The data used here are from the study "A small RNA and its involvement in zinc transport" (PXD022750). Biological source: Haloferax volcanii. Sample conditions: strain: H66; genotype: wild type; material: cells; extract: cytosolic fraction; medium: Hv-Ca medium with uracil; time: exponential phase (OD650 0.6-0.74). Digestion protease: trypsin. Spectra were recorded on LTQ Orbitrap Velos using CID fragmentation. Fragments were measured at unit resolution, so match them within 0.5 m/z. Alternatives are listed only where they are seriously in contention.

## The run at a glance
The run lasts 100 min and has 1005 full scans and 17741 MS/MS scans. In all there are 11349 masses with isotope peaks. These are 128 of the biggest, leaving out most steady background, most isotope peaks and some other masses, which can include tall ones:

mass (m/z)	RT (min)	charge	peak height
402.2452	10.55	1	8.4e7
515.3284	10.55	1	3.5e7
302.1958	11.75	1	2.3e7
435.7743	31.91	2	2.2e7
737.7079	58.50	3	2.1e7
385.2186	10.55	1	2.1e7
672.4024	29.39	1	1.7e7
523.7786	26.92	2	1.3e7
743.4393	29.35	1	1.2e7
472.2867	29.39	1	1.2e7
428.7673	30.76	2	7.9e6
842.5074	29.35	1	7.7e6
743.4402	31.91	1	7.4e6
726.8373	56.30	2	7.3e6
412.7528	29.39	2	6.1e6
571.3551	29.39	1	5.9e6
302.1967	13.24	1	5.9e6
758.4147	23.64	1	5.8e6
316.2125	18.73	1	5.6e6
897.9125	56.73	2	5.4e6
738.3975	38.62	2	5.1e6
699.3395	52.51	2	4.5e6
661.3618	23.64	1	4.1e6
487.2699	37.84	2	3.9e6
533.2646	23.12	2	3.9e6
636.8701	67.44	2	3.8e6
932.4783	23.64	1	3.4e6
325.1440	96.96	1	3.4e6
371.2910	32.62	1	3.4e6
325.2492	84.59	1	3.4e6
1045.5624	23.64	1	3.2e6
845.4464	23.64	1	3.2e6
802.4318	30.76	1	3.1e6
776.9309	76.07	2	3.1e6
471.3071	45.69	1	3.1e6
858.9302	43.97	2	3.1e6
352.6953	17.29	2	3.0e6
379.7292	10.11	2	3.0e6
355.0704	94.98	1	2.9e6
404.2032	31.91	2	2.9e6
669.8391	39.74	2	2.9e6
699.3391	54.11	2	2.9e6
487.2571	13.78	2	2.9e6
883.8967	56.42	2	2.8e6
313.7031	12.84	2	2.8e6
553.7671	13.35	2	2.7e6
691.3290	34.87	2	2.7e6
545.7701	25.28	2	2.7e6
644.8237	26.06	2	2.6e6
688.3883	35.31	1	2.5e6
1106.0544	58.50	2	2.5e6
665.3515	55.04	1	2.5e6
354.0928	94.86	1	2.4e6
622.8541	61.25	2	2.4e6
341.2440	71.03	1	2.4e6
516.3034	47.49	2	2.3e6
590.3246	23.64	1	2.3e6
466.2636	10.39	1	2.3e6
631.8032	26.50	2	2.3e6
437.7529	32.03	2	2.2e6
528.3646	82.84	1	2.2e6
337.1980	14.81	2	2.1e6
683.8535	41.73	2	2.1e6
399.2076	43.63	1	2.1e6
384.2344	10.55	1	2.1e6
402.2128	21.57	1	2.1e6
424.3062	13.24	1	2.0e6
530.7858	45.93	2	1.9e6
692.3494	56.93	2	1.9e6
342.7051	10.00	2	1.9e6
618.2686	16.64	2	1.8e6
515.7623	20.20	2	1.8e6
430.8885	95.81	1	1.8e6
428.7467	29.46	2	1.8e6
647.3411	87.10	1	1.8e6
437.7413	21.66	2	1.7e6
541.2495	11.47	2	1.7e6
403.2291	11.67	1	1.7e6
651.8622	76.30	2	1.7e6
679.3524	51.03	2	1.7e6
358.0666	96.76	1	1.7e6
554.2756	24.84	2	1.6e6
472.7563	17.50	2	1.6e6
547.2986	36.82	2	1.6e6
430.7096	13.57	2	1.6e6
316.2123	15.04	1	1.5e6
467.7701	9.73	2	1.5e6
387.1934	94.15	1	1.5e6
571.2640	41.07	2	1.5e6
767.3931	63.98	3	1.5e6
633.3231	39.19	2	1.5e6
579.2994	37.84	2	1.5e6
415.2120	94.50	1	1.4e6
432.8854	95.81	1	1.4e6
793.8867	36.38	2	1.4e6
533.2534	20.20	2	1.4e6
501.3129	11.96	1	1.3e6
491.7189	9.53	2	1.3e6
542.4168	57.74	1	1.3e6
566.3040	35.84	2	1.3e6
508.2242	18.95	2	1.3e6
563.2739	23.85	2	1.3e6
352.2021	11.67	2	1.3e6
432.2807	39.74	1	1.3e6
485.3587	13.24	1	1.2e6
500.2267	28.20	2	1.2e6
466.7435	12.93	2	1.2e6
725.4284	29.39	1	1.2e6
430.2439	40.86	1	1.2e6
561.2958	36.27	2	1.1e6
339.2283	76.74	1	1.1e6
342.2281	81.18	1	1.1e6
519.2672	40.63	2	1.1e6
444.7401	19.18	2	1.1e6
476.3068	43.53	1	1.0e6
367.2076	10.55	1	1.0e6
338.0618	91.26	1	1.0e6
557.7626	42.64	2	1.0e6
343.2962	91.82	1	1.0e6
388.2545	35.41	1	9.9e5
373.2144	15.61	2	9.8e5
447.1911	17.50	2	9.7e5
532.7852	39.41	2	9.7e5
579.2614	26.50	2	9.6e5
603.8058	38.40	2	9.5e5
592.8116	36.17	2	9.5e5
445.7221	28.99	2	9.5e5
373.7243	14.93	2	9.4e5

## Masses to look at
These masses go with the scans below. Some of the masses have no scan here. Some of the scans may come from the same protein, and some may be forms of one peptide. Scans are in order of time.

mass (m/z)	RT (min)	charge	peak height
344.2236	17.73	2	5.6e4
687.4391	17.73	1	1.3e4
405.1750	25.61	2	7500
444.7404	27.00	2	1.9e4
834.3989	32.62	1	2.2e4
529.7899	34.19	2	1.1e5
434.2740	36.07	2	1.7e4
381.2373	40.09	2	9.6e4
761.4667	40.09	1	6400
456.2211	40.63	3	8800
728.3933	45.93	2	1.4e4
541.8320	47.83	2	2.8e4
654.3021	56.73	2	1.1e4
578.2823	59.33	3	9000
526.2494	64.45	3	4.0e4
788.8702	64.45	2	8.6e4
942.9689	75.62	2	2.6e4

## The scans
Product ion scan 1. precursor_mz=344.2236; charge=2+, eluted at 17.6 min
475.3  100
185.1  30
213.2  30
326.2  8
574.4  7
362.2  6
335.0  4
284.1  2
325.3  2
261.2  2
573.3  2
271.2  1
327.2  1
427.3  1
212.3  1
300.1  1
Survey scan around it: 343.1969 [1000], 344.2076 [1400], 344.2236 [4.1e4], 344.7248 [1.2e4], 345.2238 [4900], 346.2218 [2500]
First choice: IVITGGK (very likely, 95%)
Peak annotations:
261.2	y3
362.2	y4
475.3	y5
574.4	y6
213.2	b2
326.2	b3
427.3	b4
185.1	a2

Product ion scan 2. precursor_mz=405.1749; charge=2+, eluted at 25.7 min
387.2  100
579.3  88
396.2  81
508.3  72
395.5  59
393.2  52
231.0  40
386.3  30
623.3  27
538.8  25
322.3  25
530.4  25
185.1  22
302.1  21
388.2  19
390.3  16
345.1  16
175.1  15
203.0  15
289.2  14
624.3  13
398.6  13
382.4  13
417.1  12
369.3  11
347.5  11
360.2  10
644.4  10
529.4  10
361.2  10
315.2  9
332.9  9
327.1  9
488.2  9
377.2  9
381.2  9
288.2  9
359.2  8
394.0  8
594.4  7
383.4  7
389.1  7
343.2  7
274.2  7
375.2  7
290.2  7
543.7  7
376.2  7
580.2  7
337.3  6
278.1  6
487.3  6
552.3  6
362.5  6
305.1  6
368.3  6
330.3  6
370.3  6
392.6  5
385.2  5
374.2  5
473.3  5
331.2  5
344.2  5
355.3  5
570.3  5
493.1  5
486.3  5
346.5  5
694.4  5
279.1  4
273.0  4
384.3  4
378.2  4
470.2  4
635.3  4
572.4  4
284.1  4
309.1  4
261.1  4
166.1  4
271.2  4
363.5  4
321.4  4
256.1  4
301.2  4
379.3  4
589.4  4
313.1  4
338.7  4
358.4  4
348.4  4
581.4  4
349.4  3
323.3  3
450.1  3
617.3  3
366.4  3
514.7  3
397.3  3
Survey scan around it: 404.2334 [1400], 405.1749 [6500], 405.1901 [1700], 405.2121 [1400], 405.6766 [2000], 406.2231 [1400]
First choice: DDADAFR (near certain, 99%)
Peak annotations:
175.1	y1
322.3	y2
393.2	y3
508.3	y4
579.3	y5
694.4	y6
231.0	b2
302.1	b3
417.1	b4
488.2	b5
635.3	b6
375.2	y3-18
284.1	b3-18
470.2	b5-18
203.0	a2
274.2	a3
396.2	parent-18^2
580.2	y5+i

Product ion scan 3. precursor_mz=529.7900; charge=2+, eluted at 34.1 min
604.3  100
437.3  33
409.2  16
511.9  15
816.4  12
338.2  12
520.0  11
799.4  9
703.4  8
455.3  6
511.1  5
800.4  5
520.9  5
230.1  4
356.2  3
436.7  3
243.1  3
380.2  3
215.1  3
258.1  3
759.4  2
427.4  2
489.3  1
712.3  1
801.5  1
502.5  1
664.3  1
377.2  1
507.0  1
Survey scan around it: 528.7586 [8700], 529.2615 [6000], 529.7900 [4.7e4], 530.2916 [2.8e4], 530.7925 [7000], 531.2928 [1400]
First choice: EILVPTDGSK (very likely, 90%)
Peak annotations:
604.3	y6
703.4	y7
816.4	y8
243.1	b2
356.2	b3
455.3	b4
489.3	y5-18
799.4	y8-17
338.2	b3-18
437.3	b4-18
215.1	a2
800.4	y8-17+i

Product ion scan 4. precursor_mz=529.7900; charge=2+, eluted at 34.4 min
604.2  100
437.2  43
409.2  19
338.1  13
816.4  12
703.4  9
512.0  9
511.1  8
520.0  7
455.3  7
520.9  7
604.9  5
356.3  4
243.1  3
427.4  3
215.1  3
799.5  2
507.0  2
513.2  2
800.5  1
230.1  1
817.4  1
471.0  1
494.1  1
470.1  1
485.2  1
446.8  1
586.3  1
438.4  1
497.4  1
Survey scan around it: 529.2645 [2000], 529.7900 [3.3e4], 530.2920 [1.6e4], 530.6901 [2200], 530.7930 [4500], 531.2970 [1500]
Same precursor as scan 3 and at about the same time. The peaks in common include scan 3's b2, b3, b4, y6, y7 and y8.
First choice: EILVPTDGSK (very likely, 90%)
Peak annotations:
604.2	y6
703.4	y7
816.4	y8
409.2	y8^2
243.1	b2
356.3	b3
455.3	b4
799.5	y8-17
338.1	b3-18
437.2	b4-18
215.1	a2
427.4	a4
438.4	b4-18+i
800.5	y8-17+i
817.4	y8+i

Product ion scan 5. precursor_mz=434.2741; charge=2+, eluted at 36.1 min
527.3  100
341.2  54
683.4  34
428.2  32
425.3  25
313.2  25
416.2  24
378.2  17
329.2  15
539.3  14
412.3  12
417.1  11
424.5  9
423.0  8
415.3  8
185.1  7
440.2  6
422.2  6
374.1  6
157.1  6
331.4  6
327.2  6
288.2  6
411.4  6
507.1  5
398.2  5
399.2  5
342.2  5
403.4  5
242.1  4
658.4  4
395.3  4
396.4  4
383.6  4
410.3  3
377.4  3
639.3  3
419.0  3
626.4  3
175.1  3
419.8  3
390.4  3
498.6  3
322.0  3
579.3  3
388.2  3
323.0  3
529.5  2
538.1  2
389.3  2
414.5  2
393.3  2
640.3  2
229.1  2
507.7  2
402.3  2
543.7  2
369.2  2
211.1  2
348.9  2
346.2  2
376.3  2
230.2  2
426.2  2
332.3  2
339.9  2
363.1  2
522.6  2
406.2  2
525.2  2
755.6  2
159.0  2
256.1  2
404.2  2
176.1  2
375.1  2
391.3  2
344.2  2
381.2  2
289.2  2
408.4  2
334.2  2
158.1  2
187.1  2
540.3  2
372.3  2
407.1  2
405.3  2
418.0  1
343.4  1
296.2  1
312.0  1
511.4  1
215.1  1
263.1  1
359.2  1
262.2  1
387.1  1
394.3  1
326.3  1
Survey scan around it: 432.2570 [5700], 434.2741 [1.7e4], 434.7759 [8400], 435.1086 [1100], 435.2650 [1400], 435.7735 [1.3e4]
First choice: ALGVVVPGR (near certain, 99%)
Peak annotations:
175.1	y1
329.2	y3
428.2	y4
527.3	y5
626.4	y6
683.4	y7
185.1	b2
242.1	b3
341.2	b4
440.2	b5
539.3	b6
410.3	y4-18
422.2	b5-18
313.2	a4
412.3	a5
425.3	parent-18^2
540.3	b6+i

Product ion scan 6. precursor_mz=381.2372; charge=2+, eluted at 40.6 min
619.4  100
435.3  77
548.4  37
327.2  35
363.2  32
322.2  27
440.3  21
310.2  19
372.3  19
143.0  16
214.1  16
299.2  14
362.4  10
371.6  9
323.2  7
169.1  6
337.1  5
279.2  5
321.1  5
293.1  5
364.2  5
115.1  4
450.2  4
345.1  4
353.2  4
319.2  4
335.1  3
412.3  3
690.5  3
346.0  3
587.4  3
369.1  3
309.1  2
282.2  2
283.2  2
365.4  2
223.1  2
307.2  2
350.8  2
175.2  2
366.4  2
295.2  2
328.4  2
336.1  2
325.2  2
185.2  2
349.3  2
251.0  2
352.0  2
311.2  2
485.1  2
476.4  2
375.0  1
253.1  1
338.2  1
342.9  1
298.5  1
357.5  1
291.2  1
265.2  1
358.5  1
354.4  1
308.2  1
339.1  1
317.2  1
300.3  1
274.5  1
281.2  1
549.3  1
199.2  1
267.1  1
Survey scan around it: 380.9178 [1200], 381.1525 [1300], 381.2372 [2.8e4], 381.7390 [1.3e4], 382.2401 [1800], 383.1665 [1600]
First choice: AAALIFR (near certain, 99%)
Peak annotations:
175.2	y1
322.2	y2
435.3	y3
548.4	y4
619.4	y5
690.5	y6
143.0	b2
214.1	b3
327.2	b4
440.3	b5
587.4	b6
309.1	b4-18
115.1	a2
299.2	a4
412.3	a5
310.2	y5^2 or b4-17
372.3	parent-18^2
549.3	y4+i

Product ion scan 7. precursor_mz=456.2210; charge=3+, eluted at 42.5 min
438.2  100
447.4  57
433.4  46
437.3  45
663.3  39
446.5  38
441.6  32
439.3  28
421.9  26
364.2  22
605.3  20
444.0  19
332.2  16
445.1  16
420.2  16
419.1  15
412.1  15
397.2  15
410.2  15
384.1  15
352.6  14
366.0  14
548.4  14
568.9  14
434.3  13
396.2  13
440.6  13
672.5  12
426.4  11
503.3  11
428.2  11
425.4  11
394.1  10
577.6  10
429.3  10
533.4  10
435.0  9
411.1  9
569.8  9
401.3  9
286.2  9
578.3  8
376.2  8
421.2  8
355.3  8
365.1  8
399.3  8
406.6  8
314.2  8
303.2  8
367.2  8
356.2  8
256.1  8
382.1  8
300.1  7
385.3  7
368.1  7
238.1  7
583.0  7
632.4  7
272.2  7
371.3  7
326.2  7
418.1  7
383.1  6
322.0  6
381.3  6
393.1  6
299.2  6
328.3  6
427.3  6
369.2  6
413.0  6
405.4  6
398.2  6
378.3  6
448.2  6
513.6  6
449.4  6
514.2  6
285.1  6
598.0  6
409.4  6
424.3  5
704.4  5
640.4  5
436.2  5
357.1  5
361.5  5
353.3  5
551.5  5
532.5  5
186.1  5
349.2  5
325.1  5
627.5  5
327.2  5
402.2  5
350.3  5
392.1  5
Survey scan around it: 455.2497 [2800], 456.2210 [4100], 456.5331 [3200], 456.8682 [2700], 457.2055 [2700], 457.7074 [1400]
First choice: no peptide assigned

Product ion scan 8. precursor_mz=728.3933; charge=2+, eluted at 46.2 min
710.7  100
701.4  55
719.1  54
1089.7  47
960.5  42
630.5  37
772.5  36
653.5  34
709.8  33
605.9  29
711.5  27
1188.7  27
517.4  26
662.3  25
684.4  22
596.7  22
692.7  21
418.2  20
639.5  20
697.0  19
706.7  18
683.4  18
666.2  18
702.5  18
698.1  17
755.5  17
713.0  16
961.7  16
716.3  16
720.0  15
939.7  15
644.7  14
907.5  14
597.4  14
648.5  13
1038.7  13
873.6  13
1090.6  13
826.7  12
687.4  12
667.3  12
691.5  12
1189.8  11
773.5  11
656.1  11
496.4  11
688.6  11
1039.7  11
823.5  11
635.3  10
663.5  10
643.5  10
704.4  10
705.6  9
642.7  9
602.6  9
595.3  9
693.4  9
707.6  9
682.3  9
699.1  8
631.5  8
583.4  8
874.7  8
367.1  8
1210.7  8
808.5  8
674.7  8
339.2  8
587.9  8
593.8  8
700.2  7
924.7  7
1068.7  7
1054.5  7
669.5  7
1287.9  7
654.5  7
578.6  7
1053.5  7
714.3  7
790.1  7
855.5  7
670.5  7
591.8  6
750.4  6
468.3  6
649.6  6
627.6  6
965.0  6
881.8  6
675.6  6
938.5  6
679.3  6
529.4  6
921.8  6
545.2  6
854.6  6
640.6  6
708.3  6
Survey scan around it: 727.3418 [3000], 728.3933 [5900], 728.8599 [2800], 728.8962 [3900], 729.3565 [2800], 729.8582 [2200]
First choice: APVVESTAALVDAGR (near certain, 99%)
Peak annotations:
418.2	y4
517.4	y5
630.5	y6
701.4	y7
772.5	y8
873.6	y9
960.5	y10
1089.7	y11
1188.7	y12
1287.9	y13
644.7	y13^2
496.4	b5
583.4	b6
684.4	b7
755.5	b8
939.7	b10
1038.7	b11
855.5	y9-18
808.5	b9-18
339.2	a4
468.3	a5
719.1	parent-18^2
631.5	y6+i
702.5	y7+i
773.5	y8+i
874.7	y9+i
1039.7	b11+i
1090.6	y11+i
1189.8	y12+i

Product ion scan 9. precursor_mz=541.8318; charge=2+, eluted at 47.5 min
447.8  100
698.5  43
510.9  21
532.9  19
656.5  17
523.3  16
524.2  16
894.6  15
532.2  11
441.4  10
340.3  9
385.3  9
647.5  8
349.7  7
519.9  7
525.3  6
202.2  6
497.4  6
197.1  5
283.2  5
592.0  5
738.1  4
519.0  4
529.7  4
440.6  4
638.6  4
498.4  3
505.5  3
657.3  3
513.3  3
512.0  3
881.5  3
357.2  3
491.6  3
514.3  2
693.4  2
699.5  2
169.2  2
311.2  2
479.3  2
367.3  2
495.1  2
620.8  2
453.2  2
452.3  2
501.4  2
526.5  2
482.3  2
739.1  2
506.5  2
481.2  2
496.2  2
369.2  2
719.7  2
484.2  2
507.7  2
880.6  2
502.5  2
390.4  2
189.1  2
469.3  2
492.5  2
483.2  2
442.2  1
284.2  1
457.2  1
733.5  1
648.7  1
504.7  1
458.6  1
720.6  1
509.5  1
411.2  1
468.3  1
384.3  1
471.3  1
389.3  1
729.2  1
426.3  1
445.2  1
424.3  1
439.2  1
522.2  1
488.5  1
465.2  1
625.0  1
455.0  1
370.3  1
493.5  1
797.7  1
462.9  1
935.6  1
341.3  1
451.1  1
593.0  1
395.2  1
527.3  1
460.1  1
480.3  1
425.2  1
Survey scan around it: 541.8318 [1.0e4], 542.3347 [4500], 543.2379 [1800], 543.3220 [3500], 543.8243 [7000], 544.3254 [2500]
First choice: TSPVPVLTIR (very likely, 90%)
Peak annotations:
698.5	y6
894.6	y8
447.8	y8^2
385.3	b4
482.3	b5
367.3	b4-18
357.2	a4
532.9	parent-18^2
699.5	y6+i

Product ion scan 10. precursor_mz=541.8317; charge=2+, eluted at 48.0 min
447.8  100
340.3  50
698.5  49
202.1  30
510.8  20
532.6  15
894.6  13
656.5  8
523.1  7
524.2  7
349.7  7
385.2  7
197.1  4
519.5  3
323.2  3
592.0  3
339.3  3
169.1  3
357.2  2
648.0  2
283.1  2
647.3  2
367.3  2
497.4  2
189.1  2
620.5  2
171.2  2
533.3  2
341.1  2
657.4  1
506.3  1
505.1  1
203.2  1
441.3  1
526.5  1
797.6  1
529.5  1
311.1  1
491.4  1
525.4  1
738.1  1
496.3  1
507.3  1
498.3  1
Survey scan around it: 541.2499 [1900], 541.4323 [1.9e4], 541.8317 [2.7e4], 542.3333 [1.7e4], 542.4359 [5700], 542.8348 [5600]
Same precursor as scan 9 and at about the same time. Recurring here: scan 9's b4, y6, y8 and y8^2.
First choice: TSPVPVLTIR (likely, 80%)
Peak annotations:
698.5	y6
349.7	y6^2
894.6	y8
447.8	y8^2
385.2	b4
357.2	a4
532.6	parent-18^2

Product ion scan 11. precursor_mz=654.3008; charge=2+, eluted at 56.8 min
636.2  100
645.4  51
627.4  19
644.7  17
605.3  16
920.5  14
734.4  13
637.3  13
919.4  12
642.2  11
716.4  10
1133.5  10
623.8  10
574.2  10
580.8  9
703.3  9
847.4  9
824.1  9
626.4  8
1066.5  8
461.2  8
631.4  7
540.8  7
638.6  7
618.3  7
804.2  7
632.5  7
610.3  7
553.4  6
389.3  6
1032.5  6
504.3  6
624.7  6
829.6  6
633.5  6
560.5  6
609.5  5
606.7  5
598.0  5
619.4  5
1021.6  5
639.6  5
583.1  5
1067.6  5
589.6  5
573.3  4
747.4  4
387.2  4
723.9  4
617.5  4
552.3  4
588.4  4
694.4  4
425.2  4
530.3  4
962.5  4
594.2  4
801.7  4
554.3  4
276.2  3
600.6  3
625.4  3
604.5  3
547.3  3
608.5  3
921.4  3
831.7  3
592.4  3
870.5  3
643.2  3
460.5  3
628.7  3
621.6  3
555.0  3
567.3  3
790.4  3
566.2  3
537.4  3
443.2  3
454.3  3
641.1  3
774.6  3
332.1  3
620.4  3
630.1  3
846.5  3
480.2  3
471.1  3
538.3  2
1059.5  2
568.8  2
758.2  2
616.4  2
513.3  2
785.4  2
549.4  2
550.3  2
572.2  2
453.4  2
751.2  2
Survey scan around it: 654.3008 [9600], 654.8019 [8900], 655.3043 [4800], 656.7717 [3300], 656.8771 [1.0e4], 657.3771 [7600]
First choice: [Acetyl]-STDDLETDLTR (near certain, 99%)
Peak annotations:
276.2	y2
389.3	y3
504.3	y4
605.3	y5
734.4	y6
847.4	y7
962.5	y8
461.2	b4
574.2	b5
703.3	b6
804.2	b7
919.4	b8
1032.5	b9
1133.5	b10
716.4	y6-18
1059.5	y9-18
580.8	y10-18^2
443.2	b4-18
645.4	parent-18^2

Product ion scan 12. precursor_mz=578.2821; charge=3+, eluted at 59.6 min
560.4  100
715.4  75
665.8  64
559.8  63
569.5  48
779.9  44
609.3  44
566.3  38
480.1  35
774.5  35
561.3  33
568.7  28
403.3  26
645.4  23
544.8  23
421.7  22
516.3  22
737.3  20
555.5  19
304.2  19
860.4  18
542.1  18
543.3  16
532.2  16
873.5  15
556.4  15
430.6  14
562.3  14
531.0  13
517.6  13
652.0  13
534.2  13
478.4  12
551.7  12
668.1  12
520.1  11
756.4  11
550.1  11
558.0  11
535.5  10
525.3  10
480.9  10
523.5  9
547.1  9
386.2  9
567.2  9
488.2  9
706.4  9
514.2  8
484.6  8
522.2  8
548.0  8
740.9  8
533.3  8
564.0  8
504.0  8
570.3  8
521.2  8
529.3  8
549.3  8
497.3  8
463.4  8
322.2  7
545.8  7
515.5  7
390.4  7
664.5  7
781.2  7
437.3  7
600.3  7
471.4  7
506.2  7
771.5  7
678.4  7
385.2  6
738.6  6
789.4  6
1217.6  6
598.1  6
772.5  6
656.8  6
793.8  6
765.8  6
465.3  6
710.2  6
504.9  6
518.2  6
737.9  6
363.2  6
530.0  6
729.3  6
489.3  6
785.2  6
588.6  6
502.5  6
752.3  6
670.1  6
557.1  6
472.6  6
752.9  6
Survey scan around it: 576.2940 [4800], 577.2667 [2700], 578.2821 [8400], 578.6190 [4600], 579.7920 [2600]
First choice: RTDDAETAVEEIVER (near certain, 99%)
Peak annotations:
304.2	y2
403.3	y3
516.3	y4
645.4	y5
774.5	y6
873.5	y7
437.3	y7^2
523.5	y9^2
738.6	y13^2
488.2	b4
789.4	b7
860.4	b8
430.6	b8^2
480.1	b9^2
544.8	b10^2
1217.6	b11
609.3	b11^2
665.8	b12^2
715.4	b13^2
779.9	b14^2
756.4	y6-18
421.7	b8-18^2
706.4	b13-18^2
386.2	y3-17 or b7-18^2

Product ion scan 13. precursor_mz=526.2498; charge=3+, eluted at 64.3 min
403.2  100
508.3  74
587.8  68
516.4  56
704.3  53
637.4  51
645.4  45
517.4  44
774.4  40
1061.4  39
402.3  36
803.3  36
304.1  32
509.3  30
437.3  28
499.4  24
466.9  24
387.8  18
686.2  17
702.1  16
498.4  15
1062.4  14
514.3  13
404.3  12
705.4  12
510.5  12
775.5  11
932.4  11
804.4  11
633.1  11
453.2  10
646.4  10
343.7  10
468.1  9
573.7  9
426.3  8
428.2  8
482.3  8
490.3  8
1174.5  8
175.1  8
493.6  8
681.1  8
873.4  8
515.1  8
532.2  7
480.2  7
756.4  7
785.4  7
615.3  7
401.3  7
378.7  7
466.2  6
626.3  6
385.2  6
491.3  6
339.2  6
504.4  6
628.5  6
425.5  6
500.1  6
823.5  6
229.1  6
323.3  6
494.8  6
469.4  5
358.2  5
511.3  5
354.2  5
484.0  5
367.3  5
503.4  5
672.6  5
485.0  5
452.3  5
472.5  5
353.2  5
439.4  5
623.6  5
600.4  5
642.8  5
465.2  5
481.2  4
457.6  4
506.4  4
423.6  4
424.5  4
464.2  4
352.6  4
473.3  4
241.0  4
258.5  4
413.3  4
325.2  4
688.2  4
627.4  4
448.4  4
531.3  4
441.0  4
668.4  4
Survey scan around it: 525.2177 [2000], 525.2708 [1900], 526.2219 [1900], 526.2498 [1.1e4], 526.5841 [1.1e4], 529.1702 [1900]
Relative to scan 12, the neutral mass is about 156.10 Da lighter. Shared peaks include that scan's y3, y4, y5, y6, y7 and y7^2. Moved by the same mass, divided by the ion's charge: scan 12's b7 to 633.1 (b6 here), b8 to 704.3 (b7 here), b9^2 to 402.3 (b8^2 here), b10^2 to 466.9 (b9^2 here), b11 to 1061.4 (b10 here).
First choice: TDDAETAVEEIVER (near certain, 99%)
Peak annotations:
175.1	y1
403.2	y3
516.4	y4
645.4	y5
774.4	y6
387.8	y6^2
873.4	y7
437.3	y7^2
532.2	b5
633.1	b6
704.3	b7
803.3	b8
402.3	b8^2
932.4	b9
466.9	b9^2
1061.4	b10
1174.5	b11
637.4	b12^2
702.1	b13^2
756.4	y6-18
428.2	y7-18^2
686.2	b7-18
343.7	b7-18^2
785.4	b8-18
304.1	y2 or a3
514.3	y9-18^2 or b5-18
587.8	y10^2 or b11^2
404.3	y3+i
646.4	y5+i
705.4	b7+i
775.5	y6+i
804.4	b8+i
1062.4	b10+i

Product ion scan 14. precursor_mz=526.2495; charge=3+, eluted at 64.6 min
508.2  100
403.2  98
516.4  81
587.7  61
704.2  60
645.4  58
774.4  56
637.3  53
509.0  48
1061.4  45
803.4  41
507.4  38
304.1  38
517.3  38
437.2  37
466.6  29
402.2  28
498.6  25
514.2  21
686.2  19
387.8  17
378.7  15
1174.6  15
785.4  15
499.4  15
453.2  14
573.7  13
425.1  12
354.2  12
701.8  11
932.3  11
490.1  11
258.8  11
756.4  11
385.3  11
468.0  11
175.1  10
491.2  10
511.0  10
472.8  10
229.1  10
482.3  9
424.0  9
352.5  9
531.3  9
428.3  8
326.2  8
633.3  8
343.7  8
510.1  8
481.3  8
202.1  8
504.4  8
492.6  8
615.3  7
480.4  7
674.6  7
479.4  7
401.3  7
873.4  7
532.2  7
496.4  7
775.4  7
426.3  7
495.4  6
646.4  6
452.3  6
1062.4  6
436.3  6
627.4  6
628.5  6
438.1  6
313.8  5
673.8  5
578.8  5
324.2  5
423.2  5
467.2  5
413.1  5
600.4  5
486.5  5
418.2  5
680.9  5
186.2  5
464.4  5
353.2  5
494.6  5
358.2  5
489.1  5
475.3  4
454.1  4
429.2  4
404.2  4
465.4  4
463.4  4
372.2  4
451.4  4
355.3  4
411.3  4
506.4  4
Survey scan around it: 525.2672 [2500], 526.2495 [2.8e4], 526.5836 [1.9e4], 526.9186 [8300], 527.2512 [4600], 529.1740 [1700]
The same precursor as scan 13 and at about the same time. The peaks in common include that scan's y1, y3, y4, y5, y6, y6^2, y7 and y7^2.
First choice: TDDAETAVEEIVER (near certain, 99%)
Peak annotations:
175.1	y1
403.2	y3
516.4	y4
258.8	y4^2
645.4	y5
774.4	y6
387.8	y6^2
873.4	y7
437.2	y7^2
472.8	y8^2
1174.6	y10
680.9	y12^2
633.3	b6
704.2	b7
352.5	b7^2
803.4	b8
402.2	b8^2
932.3	b9
466.6	b9^2
1061.4	b10
531.3	b10^2
637.3	b12^2
701.8	b13^2
385.3	y3-18
627.4	y5-18
756.4	y6-18
428.3	y7-18^2
514.2	b5-18
615.3	b6-18
343.7	b7-18^2
304.1	y2 or a3
587.7	b11^2 or y10^2
404.2	y3+i
517.3	y4+i
646.4	y5+i
775.4	y6+i
1062.4	b10+i

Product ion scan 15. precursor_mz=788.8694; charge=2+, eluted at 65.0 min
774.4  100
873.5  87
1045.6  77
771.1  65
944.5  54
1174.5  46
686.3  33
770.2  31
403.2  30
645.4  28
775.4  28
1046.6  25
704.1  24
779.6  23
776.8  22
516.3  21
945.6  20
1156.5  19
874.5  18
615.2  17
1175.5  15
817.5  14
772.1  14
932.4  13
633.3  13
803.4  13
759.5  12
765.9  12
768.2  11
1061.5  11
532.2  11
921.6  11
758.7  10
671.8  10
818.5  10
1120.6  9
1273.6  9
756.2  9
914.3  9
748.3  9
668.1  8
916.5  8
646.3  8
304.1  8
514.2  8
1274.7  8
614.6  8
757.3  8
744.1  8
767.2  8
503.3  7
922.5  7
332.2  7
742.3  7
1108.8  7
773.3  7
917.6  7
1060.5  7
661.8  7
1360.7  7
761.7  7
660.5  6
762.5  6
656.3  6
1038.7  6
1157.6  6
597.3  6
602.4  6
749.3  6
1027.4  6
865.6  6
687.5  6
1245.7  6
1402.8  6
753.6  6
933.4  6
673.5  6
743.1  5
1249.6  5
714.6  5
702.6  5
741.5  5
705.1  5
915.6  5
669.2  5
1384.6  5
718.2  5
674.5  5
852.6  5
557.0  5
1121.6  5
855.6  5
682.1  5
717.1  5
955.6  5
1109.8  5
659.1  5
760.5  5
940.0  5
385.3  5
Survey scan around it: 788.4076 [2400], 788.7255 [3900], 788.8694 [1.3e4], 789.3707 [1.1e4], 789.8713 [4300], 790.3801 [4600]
Same neutral mass as scan 14, at another charge and at about the same time. Recurring here: that scan's b6, b8, b9, b10, y4, y5, y6 and y7.
First choice: TDDAETAVEEIVER (near certain, 99%)
Peak annotations:
516.3	y4
645.4	y5
774.4	y6
873.5	y7
944.5	y8
1045.6	y9
1245.7	y11
1360.7	y12
332.2	b3
532.2	b5
633.3	b6
803.4	b8
932.4	b9
1061.5	b10
1273.6	b12
1402.8	b13
615.2	b6-18
686.3	b7-18
1156.5	b11-18
1384.6	b13-18
304.1	y2 or a3
403.2	b4 or y3
514.2	b5-18 or y9-18^2
1174.5	b11 or y10
646.3	y5+i
687.5	b7-18+i
775.4	y6+i
874.5	y7+i
933.4	b9+i
945.6	y8+i
1046.6	y9+i
1274.7	b12+i

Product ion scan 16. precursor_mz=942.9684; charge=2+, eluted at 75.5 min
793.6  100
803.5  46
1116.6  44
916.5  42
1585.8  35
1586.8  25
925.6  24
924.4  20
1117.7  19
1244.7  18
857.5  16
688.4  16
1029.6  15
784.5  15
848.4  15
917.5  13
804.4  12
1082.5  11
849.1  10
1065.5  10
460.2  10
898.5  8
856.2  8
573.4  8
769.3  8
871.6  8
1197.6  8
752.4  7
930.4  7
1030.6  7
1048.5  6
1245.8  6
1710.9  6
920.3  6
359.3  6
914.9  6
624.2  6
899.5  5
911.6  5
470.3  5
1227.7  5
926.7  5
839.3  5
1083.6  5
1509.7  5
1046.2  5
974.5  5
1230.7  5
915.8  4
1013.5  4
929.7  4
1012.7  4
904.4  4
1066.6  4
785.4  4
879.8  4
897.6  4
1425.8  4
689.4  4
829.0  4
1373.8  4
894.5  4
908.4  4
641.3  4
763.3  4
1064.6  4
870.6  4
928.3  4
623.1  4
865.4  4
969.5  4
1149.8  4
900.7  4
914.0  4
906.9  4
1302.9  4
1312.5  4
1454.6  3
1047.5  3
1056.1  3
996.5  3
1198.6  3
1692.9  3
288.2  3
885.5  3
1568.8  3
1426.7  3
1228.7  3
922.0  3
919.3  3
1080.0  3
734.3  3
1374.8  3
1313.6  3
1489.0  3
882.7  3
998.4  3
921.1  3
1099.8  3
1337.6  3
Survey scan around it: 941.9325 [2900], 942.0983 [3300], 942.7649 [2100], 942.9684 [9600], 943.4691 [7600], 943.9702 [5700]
First choice: GNQPDEQSLIDDLTALR (near certain, 99%)
Peak annotations:
288.2	y2
359.3	y3
460.2	y4
573.4	y5
688.4	y6
803.5	y7
916.5	y8
1029.6	y9
1116.6	y10
1244.7	y11
1373.8	y12
1585.8	y14
793.6	y14^2
857.5	y15^2
641.3	b6
769.3	b7
856.2	b8
969.5	b9
1082.5	b10
1197.6	b11
1312.5	b12
1425.8	b13
1710.9	b16
898.5	y8-18
1227.7	y11-17
1568.8	y14-17
784.5	y14-18^2
848.4	y15-18^2
624.2	b6-17
752.4	b7-17
839.3	b8-17
1065.5	b10-17
1509.7	b14-17
1692.9	b16-18
689.4	y6+i
804.4	y7+i
917.5	y8+i
1030.6	y9+i
1066.6	b10-17+i
1083.6	b10+i
1117.7	y10+i
1198.6	b11+i
1228.7	y11-17+i
1245.8	y11+i
1313.6	b12+i
1374.8	y12+i
1426.7	b13+i
1586.8	y14+i

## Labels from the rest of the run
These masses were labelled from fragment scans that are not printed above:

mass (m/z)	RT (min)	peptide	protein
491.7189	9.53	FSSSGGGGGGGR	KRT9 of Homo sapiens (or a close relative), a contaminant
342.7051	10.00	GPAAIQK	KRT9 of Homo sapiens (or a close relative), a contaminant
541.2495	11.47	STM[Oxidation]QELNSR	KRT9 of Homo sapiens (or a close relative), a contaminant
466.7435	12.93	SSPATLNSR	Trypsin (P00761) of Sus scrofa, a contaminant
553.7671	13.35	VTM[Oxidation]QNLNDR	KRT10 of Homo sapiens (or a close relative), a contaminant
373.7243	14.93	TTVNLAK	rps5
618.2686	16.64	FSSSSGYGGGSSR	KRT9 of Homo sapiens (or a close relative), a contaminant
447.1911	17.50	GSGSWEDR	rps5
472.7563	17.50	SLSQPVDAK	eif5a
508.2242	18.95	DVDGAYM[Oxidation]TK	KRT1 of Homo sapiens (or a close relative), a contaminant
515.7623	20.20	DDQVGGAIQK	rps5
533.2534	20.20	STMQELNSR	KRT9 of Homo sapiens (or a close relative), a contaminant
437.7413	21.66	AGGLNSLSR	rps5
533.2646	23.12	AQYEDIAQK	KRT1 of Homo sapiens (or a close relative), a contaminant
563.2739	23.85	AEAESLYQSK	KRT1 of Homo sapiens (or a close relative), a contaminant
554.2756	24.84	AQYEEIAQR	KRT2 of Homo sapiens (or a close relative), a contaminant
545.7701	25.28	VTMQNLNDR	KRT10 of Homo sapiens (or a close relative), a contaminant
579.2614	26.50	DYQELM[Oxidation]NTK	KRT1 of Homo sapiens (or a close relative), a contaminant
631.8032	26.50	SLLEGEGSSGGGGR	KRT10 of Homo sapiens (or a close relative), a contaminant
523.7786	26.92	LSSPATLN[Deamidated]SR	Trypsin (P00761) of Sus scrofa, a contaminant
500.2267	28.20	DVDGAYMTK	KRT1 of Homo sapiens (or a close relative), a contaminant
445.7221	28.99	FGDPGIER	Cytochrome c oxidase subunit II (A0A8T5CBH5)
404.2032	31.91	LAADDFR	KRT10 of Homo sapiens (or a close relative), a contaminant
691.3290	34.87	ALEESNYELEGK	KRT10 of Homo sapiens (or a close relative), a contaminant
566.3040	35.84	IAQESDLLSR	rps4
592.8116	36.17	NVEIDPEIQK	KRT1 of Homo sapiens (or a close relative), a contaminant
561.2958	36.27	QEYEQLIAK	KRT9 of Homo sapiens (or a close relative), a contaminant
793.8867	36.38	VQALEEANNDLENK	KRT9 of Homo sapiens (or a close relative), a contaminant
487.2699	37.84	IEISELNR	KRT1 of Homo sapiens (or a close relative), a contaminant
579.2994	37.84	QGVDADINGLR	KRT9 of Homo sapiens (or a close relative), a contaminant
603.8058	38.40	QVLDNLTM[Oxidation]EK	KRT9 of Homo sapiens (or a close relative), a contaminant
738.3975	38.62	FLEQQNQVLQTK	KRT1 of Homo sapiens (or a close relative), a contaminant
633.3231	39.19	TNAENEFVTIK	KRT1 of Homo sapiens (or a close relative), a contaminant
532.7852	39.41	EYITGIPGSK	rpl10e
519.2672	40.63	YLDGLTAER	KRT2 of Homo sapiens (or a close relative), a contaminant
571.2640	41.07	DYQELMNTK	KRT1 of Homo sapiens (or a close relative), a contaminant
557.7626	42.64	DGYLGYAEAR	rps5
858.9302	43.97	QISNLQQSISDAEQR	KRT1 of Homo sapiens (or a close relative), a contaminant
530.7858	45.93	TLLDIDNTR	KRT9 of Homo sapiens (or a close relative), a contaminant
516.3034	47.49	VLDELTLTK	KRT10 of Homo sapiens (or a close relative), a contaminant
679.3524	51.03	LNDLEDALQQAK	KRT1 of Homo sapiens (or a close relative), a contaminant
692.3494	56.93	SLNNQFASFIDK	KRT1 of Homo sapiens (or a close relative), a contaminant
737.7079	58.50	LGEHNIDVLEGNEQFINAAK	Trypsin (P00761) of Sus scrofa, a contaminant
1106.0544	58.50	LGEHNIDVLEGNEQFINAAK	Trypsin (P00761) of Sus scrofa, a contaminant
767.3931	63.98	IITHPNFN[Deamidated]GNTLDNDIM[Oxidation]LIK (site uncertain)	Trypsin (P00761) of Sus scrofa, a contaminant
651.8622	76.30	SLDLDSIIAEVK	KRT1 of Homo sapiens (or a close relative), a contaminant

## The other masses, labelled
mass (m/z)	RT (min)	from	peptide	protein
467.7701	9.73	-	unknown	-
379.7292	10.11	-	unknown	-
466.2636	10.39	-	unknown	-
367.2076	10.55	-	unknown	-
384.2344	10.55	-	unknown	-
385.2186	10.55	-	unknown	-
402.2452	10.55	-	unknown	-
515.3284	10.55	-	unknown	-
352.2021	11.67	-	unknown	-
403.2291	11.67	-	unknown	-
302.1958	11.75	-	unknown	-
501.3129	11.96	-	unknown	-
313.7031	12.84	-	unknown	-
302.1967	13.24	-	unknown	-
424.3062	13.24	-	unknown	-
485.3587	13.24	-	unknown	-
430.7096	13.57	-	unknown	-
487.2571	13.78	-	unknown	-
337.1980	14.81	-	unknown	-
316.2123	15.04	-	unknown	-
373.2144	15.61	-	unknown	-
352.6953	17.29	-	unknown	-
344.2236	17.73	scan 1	IVITGGK	tbp2 (or a close relative)
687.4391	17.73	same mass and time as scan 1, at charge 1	IVITGGK	tbp2 (or a close relative)
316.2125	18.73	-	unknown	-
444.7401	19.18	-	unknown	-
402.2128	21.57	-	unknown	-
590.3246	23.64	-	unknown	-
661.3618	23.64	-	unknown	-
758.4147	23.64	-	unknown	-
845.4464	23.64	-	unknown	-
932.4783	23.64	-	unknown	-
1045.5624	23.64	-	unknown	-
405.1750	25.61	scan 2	DDADAFR	SCO family protein (A0A8T5CHB2)
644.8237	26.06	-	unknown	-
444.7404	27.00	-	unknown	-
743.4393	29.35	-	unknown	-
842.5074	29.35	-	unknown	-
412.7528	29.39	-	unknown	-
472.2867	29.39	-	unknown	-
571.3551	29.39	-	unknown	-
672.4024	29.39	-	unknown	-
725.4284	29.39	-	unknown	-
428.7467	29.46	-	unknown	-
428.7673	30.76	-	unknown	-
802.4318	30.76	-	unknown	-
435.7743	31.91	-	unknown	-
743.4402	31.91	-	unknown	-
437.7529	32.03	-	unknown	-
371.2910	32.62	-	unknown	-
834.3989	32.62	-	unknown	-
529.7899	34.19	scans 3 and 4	EILVPTDGSK	Universal stress protein (A0A558G7Y2)
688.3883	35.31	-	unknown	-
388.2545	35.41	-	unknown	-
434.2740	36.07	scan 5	ALGVVVPGR	DUF368 domain-containing protein (A0A8T5CB26)
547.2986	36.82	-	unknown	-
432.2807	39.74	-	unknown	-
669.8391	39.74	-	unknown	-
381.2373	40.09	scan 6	AAALIFR	tbp2
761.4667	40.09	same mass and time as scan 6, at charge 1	AAALIFR	tbp2
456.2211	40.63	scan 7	unknown	-
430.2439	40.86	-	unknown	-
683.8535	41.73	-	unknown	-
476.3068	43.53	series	probably a PEG-type polymer or detergent, one of a series 44.026 Da apart in neutral mass	-
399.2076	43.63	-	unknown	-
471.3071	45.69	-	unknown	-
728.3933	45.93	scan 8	APVVESTAALVDAGR	DUF368 domain-containing protein (A0A8T5CB26)
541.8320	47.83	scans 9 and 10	TSPVPVLTIR	Universal stress protein (A0A558G7Y2)
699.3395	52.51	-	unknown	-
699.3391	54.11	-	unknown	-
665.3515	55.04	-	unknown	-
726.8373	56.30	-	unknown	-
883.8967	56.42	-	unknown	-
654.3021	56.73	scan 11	[Acetyl]-STDDLETDLTR	Phosphate transport system permease protein (A0A384KMH8)
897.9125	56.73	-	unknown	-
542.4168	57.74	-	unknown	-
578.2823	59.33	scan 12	RTDDAETAVEEIVER	tbp2
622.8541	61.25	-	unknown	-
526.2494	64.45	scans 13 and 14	TDDAETAVEEIVER	tbp2
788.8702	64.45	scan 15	TDDAETAVEEIVER	tbp2
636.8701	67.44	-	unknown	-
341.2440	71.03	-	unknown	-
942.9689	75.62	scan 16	GNQPDEQSLIDDLTALR	SCO family protein (A0A8T5CHB2)
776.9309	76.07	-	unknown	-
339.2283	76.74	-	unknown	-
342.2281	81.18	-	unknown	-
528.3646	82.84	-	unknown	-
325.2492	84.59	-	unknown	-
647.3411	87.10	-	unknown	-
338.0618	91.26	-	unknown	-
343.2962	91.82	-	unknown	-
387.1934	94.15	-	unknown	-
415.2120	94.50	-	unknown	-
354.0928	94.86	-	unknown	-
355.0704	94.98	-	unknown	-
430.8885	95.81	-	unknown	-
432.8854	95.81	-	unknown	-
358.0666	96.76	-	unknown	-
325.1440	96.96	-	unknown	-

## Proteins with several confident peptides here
- Scans 1, 6, 12, 13, 14 and 15: 4 peptides of TATA-box-binding protein 2 (tbp2, D4H071). These scans cover residues 54-60 and 157-178 of its 186 residues. 1 of the peptides could also come from a close relative.
- Scans 2 and 16: 2 peptides of SCO family protein (JK351_00670, A0A8T5CHB2). These scans cover residues 127-133 and 205-221 of its 223 residues.
- Scans 3, 4 and 9: 2 peptides of Universal stress protein (FQA18_14970, A0A558G7Y2). These scans cover residues 4-13 and 130-139 of its 163 residues. Scan 10 may belong here too.
- Scans 5 and 8: 2 peptides of DUF368 domain-containing protein (JK351_09175, A0A8T5CB26). These scans cover residues 63-71 and 275-289 of its 322 residues.